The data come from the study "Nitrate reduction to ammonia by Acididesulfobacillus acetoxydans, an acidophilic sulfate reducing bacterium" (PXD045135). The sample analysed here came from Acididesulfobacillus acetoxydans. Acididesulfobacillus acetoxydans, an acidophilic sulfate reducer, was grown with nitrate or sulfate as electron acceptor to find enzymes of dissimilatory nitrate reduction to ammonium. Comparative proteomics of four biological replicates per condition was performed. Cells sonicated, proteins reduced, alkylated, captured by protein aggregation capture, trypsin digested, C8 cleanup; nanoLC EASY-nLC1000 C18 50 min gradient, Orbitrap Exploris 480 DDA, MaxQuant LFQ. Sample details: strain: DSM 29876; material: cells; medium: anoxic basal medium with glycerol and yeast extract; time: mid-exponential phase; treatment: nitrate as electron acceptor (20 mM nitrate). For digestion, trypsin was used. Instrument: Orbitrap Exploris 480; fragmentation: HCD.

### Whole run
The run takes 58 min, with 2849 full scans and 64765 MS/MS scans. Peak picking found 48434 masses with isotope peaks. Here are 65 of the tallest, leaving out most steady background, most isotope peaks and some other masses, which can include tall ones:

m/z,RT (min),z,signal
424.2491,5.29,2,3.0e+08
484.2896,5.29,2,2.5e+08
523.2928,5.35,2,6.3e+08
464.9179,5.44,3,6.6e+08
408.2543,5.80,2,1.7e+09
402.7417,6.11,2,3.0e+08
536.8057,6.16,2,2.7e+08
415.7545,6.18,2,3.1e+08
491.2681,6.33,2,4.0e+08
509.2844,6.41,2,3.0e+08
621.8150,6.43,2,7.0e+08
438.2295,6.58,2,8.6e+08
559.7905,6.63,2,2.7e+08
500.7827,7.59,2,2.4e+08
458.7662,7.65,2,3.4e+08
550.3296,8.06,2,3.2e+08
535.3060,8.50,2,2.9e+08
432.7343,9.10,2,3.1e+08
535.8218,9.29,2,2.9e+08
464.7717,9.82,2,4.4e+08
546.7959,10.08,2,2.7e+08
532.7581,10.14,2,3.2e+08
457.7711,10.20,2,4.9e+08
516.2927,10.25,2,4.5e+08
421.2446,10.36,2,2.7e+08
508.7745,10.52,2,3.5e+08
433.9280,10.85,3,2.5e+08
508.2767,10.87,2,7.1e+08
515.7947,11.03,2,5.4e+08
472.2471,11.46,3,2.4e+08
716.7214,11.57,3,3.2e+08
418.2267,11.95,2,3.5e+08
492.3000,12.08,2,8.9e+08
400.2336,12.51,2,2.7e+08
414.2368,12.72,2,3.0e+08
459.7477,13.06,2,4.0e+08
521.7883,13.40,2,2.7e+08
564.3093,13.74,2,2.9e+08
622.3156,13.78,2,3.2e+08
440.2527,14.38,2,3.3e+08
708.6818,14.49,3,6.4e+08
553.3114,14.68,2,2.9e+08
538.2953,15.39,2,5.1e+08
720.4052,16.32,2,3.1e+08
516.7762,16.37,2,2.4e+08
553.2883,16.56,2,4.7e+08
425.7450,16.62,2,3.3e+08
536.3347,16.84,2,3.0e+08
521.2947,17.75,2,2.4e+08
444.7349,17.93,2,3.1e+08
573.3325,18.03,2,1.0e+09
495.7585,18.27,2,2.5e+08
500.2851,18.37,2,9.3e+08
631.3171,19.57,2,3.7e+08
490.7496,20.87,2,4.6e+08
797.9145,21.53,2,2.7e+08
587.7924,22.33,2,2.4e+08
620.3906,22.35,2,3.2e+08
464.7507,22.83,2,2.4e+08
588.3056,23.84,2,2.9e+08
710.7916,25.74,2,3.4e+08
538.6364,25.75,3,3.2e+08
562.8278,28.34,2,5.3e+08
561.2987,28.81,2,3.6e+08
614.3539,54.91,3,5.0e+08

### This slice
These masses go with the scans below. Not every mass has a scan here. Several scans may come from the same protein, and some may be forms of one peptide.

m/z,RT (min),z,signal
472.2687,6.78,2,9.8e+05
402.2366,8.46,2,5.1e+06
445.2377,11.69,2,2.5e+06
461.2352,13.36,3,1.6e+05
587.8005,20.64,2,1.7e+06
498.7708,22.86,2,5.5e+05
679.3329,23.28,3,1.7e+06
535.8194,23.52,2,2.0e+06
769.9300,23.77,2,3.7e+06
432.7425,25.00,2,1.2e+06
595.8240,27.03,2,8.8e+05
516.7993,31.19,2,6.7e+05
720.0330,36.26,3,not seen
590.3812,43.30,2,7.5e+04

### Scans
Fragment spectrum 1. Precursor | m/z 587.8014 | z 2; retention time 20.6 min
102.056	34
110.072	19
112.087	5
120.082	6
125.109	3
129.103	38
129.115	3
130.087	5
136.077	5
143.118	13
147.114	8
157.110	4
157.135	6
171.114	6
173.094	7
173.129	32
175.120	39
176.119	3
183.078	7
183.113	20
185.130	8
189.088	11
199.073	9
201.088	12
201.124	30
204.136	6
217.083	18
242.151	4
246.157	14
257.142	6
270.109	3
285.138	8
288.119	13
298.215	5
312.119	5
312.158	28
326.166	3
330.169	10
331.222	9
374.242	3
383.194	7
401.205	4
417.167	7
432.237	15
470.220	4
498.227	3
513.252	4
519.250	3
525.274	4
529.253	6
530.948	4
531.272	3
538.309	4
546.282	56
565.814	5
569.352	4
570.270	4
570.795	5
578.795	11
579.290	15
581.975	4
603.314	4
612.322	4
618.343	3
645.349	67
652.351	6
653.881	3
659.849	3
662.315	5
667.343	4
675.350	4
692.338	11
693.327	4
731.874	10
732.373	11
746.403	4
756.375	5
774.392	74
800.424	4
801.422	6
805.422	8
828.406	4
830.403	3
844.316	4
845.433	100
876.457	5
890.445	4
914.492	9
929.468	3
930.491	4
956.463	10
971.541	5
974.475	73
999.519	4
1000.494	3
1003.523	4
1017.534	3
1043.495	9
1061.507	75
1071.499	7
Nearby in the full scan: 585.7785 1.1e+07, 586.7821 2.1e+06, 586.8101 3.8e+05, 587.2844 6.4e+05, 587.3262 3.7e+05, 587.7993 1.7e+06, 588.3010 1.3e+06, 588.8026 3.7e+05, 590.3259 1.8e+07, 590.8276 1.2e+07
Sequences that fit:
1. LSEAEVNWAR, near certain, 99%
Source protein: 1-acylglycerophosphocholine O-acyltransferase (DEACI_0621, A0A8S0XB35)
Matched peaks: y7+ 845.433 | y9+ 1061.507 | y6+ 774.392 | y8+ 974.475 | y5+ 645.349 | y4+ 546.282 | y1+ 175.120 | imm. E 102.056 | a2+ 173.129 | b2+ 201.124 | b3-H2O+ 312.158 | b2-H2O+ 183.113 | int. SE 217.083 | precursor-NH3++ 579.290 | y3+ 432.237 | y2+ 246.157 | int. SEA 288.119 | int. EA 201.088 | precursor-H2O++ 578.795 | int. SE-CO 189.088 | y8-H2O+ 956.463 | b3+ 330.169 | int. SE-H2O 199.073 | y9-H2O+ 1043.495 | b4-H2O+ 383.194 | int. EA-H2O 183.078 | int. SEAE 417.167 | int. EA-CO 173.094 | y4-NH3+ 529.253 | imm. R-NH3 112.087 | y7-NH3+ 828.406 | b4+ 401.205 | y1-H2O+ 157.110 | imm. R 129.115 | int. SEA-H2O 270.109
Looks chimeric with: AILALSSATNGR [z=2] - b2+ 185.130 | b3+ 298.215 | y7+ 692.338 | y8+ 805.422 | y9+ 876.457

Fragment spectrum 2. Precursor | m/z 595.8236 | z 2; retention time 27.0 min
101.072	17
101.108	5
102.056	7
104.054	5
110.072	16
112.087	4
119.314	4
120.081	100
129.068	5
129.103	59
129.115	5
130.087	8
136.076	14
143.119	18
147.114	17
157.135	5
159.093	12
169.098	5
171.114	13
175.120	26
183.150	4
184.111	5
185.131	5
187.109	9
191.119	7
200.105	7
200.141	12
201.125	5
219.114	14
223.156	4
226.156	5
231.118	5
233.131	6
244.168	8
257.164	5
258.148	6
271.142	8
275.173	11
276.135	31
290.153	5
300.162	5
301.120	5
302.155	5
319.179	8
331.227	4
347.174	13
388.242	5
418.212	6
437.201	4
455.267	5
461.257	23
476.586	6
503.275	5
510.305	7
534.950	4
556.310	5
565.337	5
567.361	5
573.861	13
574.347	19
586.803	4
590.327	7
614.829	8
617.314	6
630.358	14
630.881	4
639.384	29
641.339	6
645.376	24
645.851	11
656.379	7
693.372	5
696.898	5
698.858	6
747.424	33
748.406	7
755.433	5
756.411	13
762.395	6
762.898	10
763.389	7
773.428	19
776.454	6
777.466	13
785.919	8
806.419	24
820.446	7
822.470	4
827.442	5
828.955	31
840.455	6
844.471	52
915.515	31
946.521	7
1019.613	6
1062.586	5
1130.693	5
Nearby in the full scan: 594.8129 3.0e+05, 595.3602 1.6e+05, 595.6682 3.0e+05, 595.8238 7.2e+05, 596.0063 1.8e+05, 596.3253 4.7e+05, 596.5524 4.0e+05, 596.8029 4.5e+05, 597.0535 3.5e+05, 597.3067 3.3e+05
Sequences that fit:
1. GAFAAQALWQK, near certain, 99%
Source protein: 1-acylglycerophosphocholine O-acyltransferase (DEACI_0621, A0A8S0XB35)
Matched peaks: imm. F 120.081 | y1-H2O+ 129.103 | y7+ 844.471 | b3+ 276.135 | y8+ 915.515 | y5+ 645.376 | y3+ 461.257 | y4+ 574.347 | y6+ 773.428 | y1+ 147.114 | a2+ 101.072 | b4+ 347.174 | y6-NH3+ 756.411 | imm. W 159.093 | y2+ 275.173 | y1-NH3+ 130.087 | a4+ 319.179 | int. AAQ 271.142 | b5+ 418.212 | y2-NH3+ 258.148 | b7+ 617.314 | y7-NH3+ 827.442 | y2-H2O+ 257.164 | y9+ 1062.586 | int. AFA 290.153 | b2+ 129.068 | imm. K 101.108

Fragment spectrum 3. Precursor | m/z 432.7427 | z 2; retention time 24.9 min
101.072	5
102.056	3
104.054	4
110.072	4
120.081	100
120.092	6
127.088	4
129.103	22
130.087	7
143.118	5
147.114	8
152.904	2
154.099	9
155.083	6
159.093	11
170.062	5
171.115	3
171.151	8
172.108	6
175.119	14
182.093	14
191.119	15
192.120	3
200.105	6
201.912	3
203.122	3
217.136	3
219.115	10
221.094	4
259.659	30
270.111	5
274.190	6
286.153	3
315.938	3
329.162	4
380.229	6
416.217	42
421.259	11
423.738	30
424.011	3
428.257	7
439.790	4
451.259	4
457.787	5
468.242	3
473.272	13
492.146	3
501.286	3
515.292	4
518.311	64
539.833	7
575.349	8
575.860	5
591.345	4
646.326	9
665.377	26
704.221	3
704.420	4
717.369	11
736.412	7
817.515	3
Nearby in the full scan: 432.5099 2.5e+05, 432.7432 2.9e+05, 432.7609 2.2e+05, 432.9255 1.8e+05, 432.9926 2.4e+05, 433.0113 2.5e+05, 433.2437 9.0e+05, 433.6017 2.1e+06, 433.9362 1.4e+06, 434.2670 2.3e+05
Sequences that fit:
1. QAFPFVR, near certain, 99%
Source protein: RNA polymerase sigma factor 54 interaction domain protein (DEACI_0794, A0A8S0Y038)
Matched peaks: imm. F 120.081 | y4+ 518.311 | y4++ 259.659 | precursor-H2O++ 423.738 | y5+ 665.377 | int. AF-CO 191.119 | b2-H2O+ 182.093 | y1+ 175.119 | y3+ 421.259 | int. AF 219.115 | y6+ 736.412 | y2+ 274.190 | a2+ 172.108 | b2+ 200.105 | a1+ 101.072 | b3-H2O+ 329.162 | int. AF-CO isotope 192.120 | y4-NH3+ 501.286

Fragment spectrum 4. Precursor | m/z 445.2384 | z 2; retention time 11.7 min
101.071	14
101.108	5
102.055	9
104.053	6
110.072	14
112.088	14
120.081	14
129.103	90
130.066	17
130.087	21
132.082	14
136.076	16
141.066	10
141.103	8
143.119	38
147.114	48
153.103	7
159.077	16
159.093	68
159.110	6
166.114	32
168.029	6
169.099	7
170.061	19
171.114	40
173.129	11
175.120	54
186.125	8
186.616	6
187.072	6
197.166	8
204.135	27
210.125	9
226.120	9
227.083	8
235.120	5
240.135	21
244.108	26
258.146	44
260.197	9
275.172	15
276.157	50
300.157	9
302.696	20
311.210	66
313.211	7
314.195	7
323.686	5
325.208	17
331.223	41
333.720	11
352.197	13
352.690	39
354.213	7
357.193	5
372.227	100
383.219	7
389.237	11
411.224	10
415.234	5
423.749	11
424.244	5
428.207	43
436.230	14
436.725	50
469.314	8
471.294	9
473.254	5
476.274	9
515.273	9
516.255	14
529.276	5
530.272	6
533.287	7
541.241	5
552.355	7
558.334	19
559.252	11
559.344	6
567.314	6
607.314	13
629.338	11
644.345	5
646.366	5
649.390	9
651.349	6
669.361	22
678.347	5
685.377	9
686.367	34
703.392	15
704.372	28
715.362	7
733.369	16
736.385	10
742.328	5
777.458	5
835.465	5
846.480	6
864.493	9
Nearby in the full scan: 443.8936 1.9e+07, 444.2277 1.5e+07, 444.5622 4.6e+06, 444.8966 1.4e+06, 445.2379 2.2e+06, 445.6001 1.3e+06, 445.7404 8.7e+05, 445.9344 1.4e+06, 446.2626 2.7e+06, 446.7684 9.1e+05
Sequences that fit:
1. WGISDRR, very likely, 95%
Source protein: DNA binding domain, excisionase family (DEACI_0029, A0A8S0Y0F8)
Matched peaks: imm. W 159.093 | y1+ 175.120 | precursor-NH3++ 436.725 | int. GIS 258.146 | y2+ 331.223 | y6-NH3+ 686.367 | b2+ 244.108 | int. GIS-H2O 240.135 | y6+ 703.392 | precursor-H2O++ 436.230 | y4-NH3+ 516.255 | imm. R-NH3 112.088 | y6++ 352.197 | b5+ 559.252 | y5-NH3+ 629.338 | y6-H2O+ 685.377 | y4-H2O+ 515.273 | y4+ 533.287 | b6+ 715.362 | y2-H2O+ 313.211 | y2-NH3+ 314.195 | y5++ 323.686 | b5-H2O+ 541.241 | y5+ 646.366 | b3+ 357.193

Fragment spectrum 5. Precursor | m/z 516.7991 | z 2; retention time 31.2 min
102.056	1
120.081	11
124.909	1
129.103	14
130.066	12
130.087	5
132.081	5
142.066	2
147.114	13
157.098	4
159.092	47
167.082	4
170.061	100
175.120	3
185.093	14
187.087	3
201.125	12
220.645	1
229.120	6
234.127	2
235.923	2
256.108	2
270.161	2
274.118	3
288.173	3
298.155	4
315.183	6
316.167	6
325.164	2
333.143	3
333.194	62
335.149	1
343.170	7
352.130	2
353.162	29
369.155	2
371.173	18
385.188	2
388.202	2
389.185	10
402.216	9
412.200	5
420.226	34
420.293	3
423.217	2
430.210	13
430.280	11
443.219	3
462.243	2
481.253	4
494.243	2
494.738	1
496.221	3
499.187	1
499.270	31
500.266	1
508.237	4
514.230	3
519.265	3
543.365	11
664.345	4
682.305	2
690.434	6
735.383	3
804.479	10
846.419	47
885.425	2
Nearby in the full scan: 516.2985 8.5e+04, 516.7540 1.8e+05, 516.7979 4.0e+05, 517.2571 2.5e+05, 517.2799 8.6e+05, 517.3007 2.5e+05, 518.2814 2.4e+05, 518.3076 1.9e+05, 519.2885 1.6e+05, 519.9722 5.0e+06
Sequences that fit:
1. DLNFIGVVR, very likely, 90%
Source protein: 1-acylglycerophosphocholine O-acyltransferase (DEACI_0621, A0A8S0XB35)
Matched peaks: a2+ 201.125 | y4+ 430.280 | y5+ 543.365 | imm. F 120.081 | y7+ 804.479 | b2+ 229.120 | y6+ 690.434 | y1+ 175.120

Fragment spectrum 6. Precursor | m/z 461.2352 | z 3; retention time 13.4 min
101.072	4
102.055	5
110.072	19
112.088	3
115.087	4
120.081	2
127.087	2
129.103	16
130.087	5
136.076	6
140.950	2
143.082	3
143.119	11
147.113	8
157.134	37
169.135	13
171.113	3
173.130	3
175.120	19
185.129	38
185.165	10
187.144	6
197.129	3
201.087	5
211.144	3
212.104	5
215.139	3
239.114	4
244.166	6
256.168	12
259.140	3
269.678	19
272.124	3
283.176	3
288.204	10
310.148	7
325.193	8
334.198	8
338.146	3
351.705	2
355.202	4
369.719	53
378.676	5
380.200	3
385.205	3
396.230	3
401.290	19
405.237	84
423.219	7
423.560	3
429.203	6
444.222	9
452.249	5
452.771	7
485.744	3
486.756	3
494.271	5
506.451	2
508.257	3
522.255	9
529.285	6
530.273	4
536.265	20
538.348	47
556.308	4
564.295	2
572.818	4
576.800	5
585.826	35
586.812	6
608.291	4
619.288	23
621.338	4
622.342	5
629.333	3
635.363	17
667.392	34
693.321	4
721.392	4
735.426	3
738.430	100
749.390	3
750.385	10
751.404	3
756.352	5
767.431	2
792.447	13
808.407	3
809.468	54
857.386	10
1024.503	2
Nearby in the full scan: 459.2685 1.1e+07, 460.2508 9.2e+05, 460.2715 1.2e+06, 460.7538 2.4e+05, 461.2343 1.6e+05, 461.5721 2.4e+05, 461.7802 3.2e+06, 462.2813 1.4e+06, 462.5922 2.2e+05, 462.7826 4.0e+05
Sequences that fit:
1. GGPVTITHPDMTR, very likely, 90%
Source protein: Capsular polysaccharide biosynthesis protein CapD (DEACI_2081, A0A8S0Y0H7)
Matched peaks: y5+ 619.288 | y9++ 536.265 | y1+ 175.120 | imm. H 110.072 | y7+ 857.386 | y11+++ 423.219 | y5++ 310.148 | y7++ 429.203 | y6++ 378.676 | b3+ 212.104 | y6+ 756.352 | y10-H2O++ 576.800 | y8++ 485.744 | y2-NH3+ 259.140 | imm. R-NH3 112.088
Looks chimeric with: LAAEHLLR [z=2] - b2+ 185.129 | b3+ 256.168 | y2+ 288.204 | y3+ 401.290 | y4+ 538.348 | y5+ 667.392 | y6+ 738.430 | y7+ 809.468

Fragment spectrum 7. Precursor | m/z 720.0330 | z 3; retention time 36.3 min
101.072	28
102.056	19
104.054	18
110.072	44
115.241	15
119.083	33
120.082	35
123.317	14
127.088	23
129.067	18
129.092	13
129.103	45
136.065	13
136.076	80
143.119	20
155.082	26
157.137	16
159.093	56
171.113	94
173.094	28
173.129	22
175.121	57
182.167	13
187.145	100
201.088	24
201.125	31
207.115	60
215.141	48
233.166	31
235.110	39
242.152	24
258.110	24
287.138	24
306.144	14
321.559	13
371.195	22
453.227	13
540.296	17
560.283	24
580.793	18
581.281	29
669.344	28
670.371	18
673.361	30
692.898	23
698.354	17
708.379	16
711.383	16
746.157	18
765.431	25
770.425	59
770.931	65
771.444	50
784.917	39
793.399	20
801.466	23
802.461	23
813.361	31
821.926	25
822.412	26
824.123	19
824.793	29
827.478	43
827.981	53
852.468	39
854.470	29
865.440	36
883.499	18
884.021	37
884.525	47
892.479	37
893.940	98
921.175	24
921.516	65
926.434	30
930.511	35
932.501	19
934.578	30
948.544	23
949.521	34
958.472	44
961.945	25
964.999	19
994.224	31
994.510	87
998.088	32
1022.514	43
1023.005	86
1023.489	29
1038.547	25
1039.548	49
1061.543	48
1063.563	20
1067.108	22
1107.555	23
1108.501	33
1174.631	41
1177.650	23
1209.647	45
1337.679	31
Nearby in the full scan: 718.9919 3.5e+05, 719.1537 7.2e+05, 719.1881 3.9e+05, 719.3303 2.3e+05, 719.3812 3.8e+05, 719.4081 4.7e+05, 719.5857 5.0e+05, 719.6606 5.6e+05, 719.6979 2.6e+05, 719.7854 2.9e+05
Sequences that fit:
1. LGAEGSGFTYLMEKLQQER picked at isotope +1, near certain, 99%
Source protein: Acyl-CoA dehydrogenase/oxidase C-terminal (DEACI_1946, A0A8S0WFR7)
Matched peaks: y15++ 893.940 | b2+ 171.113 | imm. Y 136.076 | y1+ 175.121 | y8+ 1061.543 | y16++ 958.472 | y18++ 1022.514 | y9+ 1174.631 | y14++ 865.440 | imm. F 120.082 | y7+ 930.511 | y10+ 1337.679 | y5+ 673.361 | y10++ 669.344 | imm. Q 101.072 | y13++ 821.926 | y4+ 560.283 | int. GAE 258.110 | b3+ 242.152 | y2-NH3+ 287.138 | y6+ 801.466 | b4+ 371.195 | a2+ 143.119 | y12++ 793.399 | imm. E 102.056 | imm. M 104.054

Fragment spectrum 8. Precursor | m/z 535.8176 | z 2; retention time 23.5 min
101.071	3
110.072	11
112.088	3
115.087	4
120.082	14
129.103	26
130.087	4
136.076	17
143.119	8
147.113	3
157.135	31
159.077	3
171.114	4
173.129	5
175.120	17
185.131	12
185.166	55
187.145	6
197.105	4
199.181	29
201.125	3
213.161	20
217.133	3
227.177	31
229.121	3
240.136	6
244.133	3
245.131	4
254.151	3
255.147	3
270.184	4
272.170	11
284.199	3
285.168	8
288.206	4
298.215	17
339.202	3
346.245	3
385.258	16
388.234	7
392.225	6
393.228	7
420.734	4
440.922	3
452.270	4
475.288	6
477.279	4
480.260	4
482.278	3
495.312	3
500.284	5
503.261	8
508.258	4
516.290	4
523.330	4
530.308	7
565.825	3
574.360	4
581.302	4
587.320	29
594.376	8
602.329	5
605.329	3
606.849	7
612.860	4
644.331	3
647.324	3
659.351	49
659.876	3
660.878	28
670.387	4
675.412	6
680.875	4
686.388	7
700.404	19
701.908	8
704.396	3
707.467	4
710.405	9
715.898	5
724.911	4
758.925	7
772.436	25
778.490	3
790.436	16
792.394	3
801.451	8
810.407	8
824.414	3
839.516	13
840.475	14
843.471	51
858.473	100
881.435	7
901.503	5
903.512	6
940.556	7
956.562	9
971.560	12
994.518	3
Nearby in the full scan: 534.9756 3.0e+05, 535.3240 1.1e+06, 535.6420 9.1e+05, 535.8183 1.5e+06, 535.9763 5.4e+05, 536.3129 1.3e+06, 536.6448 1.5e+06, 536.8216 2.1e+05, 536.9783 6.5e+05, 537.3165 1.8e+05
Sequences that fit:
1. VLGTLSDIPR, near certain, 99%
Source protein: Capsular polysaccharide biosynthesis protein CapD (DEACI_2081, A0A8S0Y0H7)
Matched peaks: y8+ 858.473 | a2+ 185.166 | y5+ 587.320 | b2+ 213.161 | y6+ 700.404 | y1+ 175.120 | y3+ 385.258 | y9+ 971.560 | y2+ 272.170 | y7+ 801.451 | y7-H2O++ 392.225 | y4+ 500.284 | b3+ 270.184 | y9-H2O++ 477.279 | y8-H2O++ 420.734 | imm. R-NH3 112.088 | y2-NH3+ 255.147 | y4-H2O+ 482.278
Looks chimeric with: EKVLAYLDTVEKAK [z=3] - y1+ 147.113 | y3+ 346.245 | y4+ 475.288 | y5+ 574.360 | y6+ 675.412 | y7+ 790.436

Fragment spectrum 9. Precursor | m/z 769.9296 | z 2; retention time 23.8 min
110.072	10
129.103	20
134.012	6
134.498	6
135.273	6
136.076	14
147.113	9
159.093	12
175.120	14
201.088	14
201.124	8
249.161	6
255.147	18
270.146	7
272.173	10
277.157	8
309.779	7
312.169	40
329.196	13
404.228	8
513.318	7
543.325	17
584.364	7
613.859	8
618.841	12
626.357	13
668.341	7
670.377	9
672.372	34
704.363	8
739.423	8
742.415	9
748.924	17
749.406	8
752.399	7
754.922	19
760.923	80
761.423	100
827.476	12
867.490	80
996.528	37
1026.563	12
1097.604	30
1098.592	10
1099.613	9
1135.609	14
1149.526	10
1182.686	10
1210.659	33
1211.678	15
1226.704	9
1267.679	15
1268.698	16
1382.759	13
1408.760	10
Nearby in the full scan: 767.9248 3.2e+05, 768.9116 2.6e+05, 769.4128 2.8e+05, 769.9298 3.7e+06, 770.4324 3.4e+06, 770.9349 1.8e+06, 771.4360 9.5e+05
Sequences that fit:
1. ISSVREPWAAIGPR, near certain, 99%
Source protein: Prephenate dehydratase (pheA, A0A8S0Y2P9)
Matched peaks: precursor-NH3++ 761.423 | y8+ 867.490 | precursor-H2O++ 760.923 | y3-NH3+ 312.169 | y9+ 996.528 | b6+ 672.372 | b11+ 1210.659 | y2-NH3+ 255.147 | b5+ 543.325 | b12+ 1267.679 | y1+ 175.120 | y10-NH3+ 1135.609 | y3+ 329.196 | y11++ 626.357 | imm. W 159.093 | y2+ 272.173 | b2+ 201.124 | b3-H2O+ 270.146 | y5+ 513.318 | b7-NH3+ 752.399

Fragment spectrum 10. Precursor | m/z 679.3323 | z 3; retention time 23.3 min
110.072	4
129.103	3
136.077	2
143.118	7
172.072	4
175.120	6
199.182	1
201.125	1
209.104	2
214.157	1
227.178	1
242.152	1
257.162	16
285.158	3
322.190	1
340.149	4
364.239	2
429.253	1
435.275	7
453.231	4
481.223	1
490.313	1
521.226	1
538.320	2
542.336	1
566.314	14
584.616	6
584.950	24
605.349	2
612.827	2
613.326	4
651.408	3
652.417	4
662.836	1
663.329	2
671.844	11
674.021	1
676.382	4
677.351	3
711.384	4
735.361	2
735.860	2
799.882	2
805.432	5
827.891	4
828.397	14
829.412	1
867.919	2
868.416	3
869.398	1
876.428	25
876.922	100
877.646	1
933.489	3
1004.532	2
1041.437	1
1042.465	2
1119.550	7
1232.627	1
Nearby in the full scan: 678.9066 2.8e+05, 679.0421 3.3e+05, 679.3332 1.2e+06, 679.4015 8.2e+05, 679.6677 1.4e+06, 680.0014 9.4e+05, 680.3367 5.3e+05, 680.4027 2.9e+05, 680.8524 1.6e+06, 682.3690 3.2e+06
Sequences that fit:
1. GGGIPGEDEERVEPYYIR, very likely, 90%
Source protein: 1-acylglycerophosphocholine O-acyltransferase (DEACI_0621, A0A8S0XB35)
Matched peaks: y14++ 876.428 | a4+ 257.162 | y1+ 175.120 | b3+ 172.072 | y5+ 711.384 | y13++ 827.891 | b4+ 285.158 | y14-NH3++ isotope 868.416 | y10++ 677.351 | y9++ 612.827 | imm. Y 136.077 | y14-NH3++ 867.919

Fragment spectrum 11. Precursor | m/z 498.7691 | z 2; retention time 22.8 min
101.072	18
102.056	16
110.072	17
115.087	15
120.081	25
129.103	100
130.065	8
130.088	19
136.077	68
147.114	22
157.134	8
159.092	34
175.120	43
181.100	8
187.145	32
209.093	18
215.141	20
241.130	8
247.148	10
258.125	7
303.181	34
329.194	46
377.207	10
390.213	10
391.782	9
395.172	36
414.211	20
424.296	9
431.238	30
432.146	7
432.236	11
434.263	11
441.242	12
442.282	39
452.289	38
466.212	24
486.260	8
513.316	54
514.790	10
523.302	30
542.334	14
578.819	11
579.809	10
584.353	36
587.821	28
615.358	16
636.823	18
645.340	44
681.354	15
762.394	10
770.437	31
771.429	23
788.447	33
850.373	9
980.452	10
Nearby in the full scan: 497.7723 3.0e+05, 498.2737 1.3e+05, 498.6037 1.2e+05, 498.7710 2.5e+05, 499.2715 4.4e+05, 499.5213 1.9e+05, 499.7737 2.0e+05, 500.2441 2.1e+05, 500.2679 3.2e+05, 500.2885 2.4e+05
Compared with scan 9, the neutral mass is about 542.32 Da lighter. Shared peaks include that scan's y1+, y3+ and y5+.
Sequences that fit:
1. EPWAAIGPR, near certain, 99%
Source protein: Prephenate dehydratase (pheA, A0A8S0Y2P9)
Matched peaks: y5+ 513.316 | y3+ 329.194 | y1+ 175.120 | y4+ 442.282 | y6+ 584.353 | b3-H2O+ 395.172 | imm. W 159.092 | y7+ 770.437 | b4-H2O+ 466.212 | b2-H2O+ 209.093 | a1+ 102.056 | y7-NH3++ 377.207

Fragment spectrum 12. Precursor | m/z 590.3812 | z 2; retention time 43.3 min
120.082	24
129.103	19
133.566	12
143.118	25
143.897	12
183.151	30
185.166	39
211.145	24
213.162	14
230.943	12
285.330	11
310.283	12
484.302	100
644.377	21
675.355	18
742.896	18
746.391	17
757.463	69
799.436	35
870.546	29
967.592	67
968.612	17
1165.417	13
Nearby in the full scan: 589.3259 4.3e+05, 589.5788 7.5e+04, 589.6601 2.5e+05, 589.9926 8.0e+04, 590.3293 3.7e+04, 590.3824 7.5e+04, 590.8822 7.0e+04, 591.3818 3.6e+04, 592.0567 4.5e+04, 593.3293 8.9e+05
Sequences that fit:
1. LVPLLDQLLR, very likely, 90%
Source protein: 1-acylglycerophosphocholine O-acyltransferase (DEACI_0621, A0A8S0XB35)
Matched peaks: y8++ 484.302 | y6+ 757.463 | y8+ 967.592 | a2+ 185.166 | int. PL-CO 183.151 | y7+ 870.546 | int. PL 211.145 | y5+ 644.377 | b2+ 213.162

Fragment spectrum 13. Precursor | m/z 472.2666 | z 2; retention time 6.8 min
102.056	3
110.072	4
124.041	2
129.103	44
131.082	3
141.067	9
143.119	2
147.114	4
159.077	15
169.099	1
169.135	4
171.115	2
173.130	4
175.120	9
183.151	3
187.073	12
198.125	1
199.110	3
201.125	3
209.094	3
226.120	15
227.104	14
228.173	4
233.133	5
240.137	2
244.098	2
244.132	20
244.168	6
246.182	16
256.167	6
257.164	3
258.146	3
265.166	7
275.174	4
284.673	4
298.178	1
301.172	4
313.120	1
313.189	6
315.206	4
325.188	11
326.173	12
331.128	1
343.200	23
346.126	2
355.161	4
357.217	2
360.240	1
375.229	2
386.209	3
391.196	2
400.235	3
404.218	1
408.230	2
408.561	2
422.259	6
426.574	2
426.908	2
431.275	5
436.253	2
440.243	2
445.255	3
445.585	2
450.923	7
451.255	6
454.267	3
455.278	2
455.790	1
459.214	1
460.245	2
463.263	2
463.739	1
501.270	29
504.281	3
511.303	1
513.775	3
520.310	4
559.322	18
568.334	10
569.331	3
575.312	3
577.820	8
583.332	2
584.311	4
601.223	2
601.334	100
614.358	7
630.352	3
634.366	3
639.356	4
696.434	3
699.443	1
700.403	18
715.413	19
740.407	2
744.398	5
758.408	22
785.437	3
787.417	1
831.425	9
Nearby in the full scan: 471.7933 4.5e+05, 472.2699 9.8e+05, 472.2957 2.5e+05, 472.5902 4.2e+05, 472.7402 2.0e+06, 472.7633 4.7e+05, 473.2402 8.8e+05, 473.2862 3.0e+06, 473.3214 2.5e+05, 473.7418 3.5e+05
Sequences that fit:
1. DKVPISER, near certain, 99%
Source protein: DNA binding domain, excisionase family (DEACI_0029, A0A8S0Y0F8)
Matched peaks: y5+ 601.334 | b3+ 343.200 | b2+ 244.132 | y6+ 700.403 | b2-H2O+ 226.120 | b2-NH3+ 227.104 | b3-NH3+ 326.173 | b3-H2O+ 325.188 | y1+ 175.120 | y5++ 301.172 | a3+ 315.206 | y5-NH3+ 584.311 | imm. E 102.056 | y4+ 504.281 | y3+ 391.196 | precursor-H2O++ 463.263 | int. PIS 298.178
Looks chimeric with: GEGSLPEQK [z=2] - y1+ 147.114 | b2+ 187.073 | y2+ 275.174 | b4+ 331.128 | y3+ 404.218 | y4+ 501.270 | y5+ 614.358 | y7+ 758.408

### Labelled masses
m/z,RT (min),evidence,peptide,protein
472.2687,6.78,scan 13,DKVPISER,"DNA binding domain, excisionase family (A0A8S0Y0F8)"
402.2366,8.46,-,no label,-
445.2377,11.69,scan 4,WGISDRR,"DNA binding domain, excisionase family (A0A8S0Y0F8)"
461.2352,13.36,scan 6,GGPVTITHPDMTR,Capsular polysaccharide biosynthesis protein CapD (A0A8S0Y0H7)
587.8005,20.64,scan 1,LSEAEVNWAR,1-acylglycerophosphocholine O-acyltransferase (A0A8S0XB35)
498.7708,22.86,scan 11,EPWAAIGPR,pheA
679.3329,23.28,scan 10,GGGIPGEDEERVEPYYIR,1-acylglycerophosphocholine O-acyltransferase (A0A8S0XB35)
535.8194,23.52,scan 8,VLGTLSDIPR,Capsular polysaccharide biosynthesis protein CapD (A0A8S0Y0H7)
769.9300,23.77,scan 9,ISSVREPWAAIGPR,pheA
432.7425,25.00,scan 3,QAFPFVR,RNA polymerase sigma factor 54 interaction domain protein (A0A8S0Y038)
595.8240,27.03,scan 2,GAFAAQALWQK,1-acylglycerophosphocholine O-acyltransferase (A0A8S0XB35)
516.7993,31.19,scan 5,DLNFIGVVR,1-acylglycerophosphocholine O-acyltransferase (A0A8S0XB35)
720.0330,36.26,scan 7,LGAEGSGFTYLMEKLQQER picked at isotope +1,Acyl-CoA dehydrogenase/oxidase C-terminal (A0A8S0WFR7)
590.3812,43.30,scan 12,LVPLLDQLLR,1-acylglycerophosphocholine O-acyltransferase (A0A8S0XB35)

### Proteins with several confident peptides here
- Scans 1, 2, 5, 10 and 12: 5 peptides of 1-acylglycerophosphocholine O-acyltransferase (DEACI_0621, A0A8S0XB35). These scans cover residues 39-48, 56-64, 193-203 and 212-239 of its 247 residues.
- Scans 4 and 13: 2 peptides of DNA binding domain, excisionase family (DEACI_0029, A0A8S0Y0F8). These scans cover residues 13-19 and 152-159 of its 305 residues.
- Scans 6 and 8: 2 peptides of Capsular polysaccharide biosynthesis protein CapD (DEACI_2081, A0A8S0Y0H7). These scans cover residues 189-198 and 464-476 of its 618 residues.
- Scans 9 and 11: 2 peptides of Prephenate dehydratase (pheA, A0A8S0Y2P9). These scans cover residues 143-156 of its 284 residues.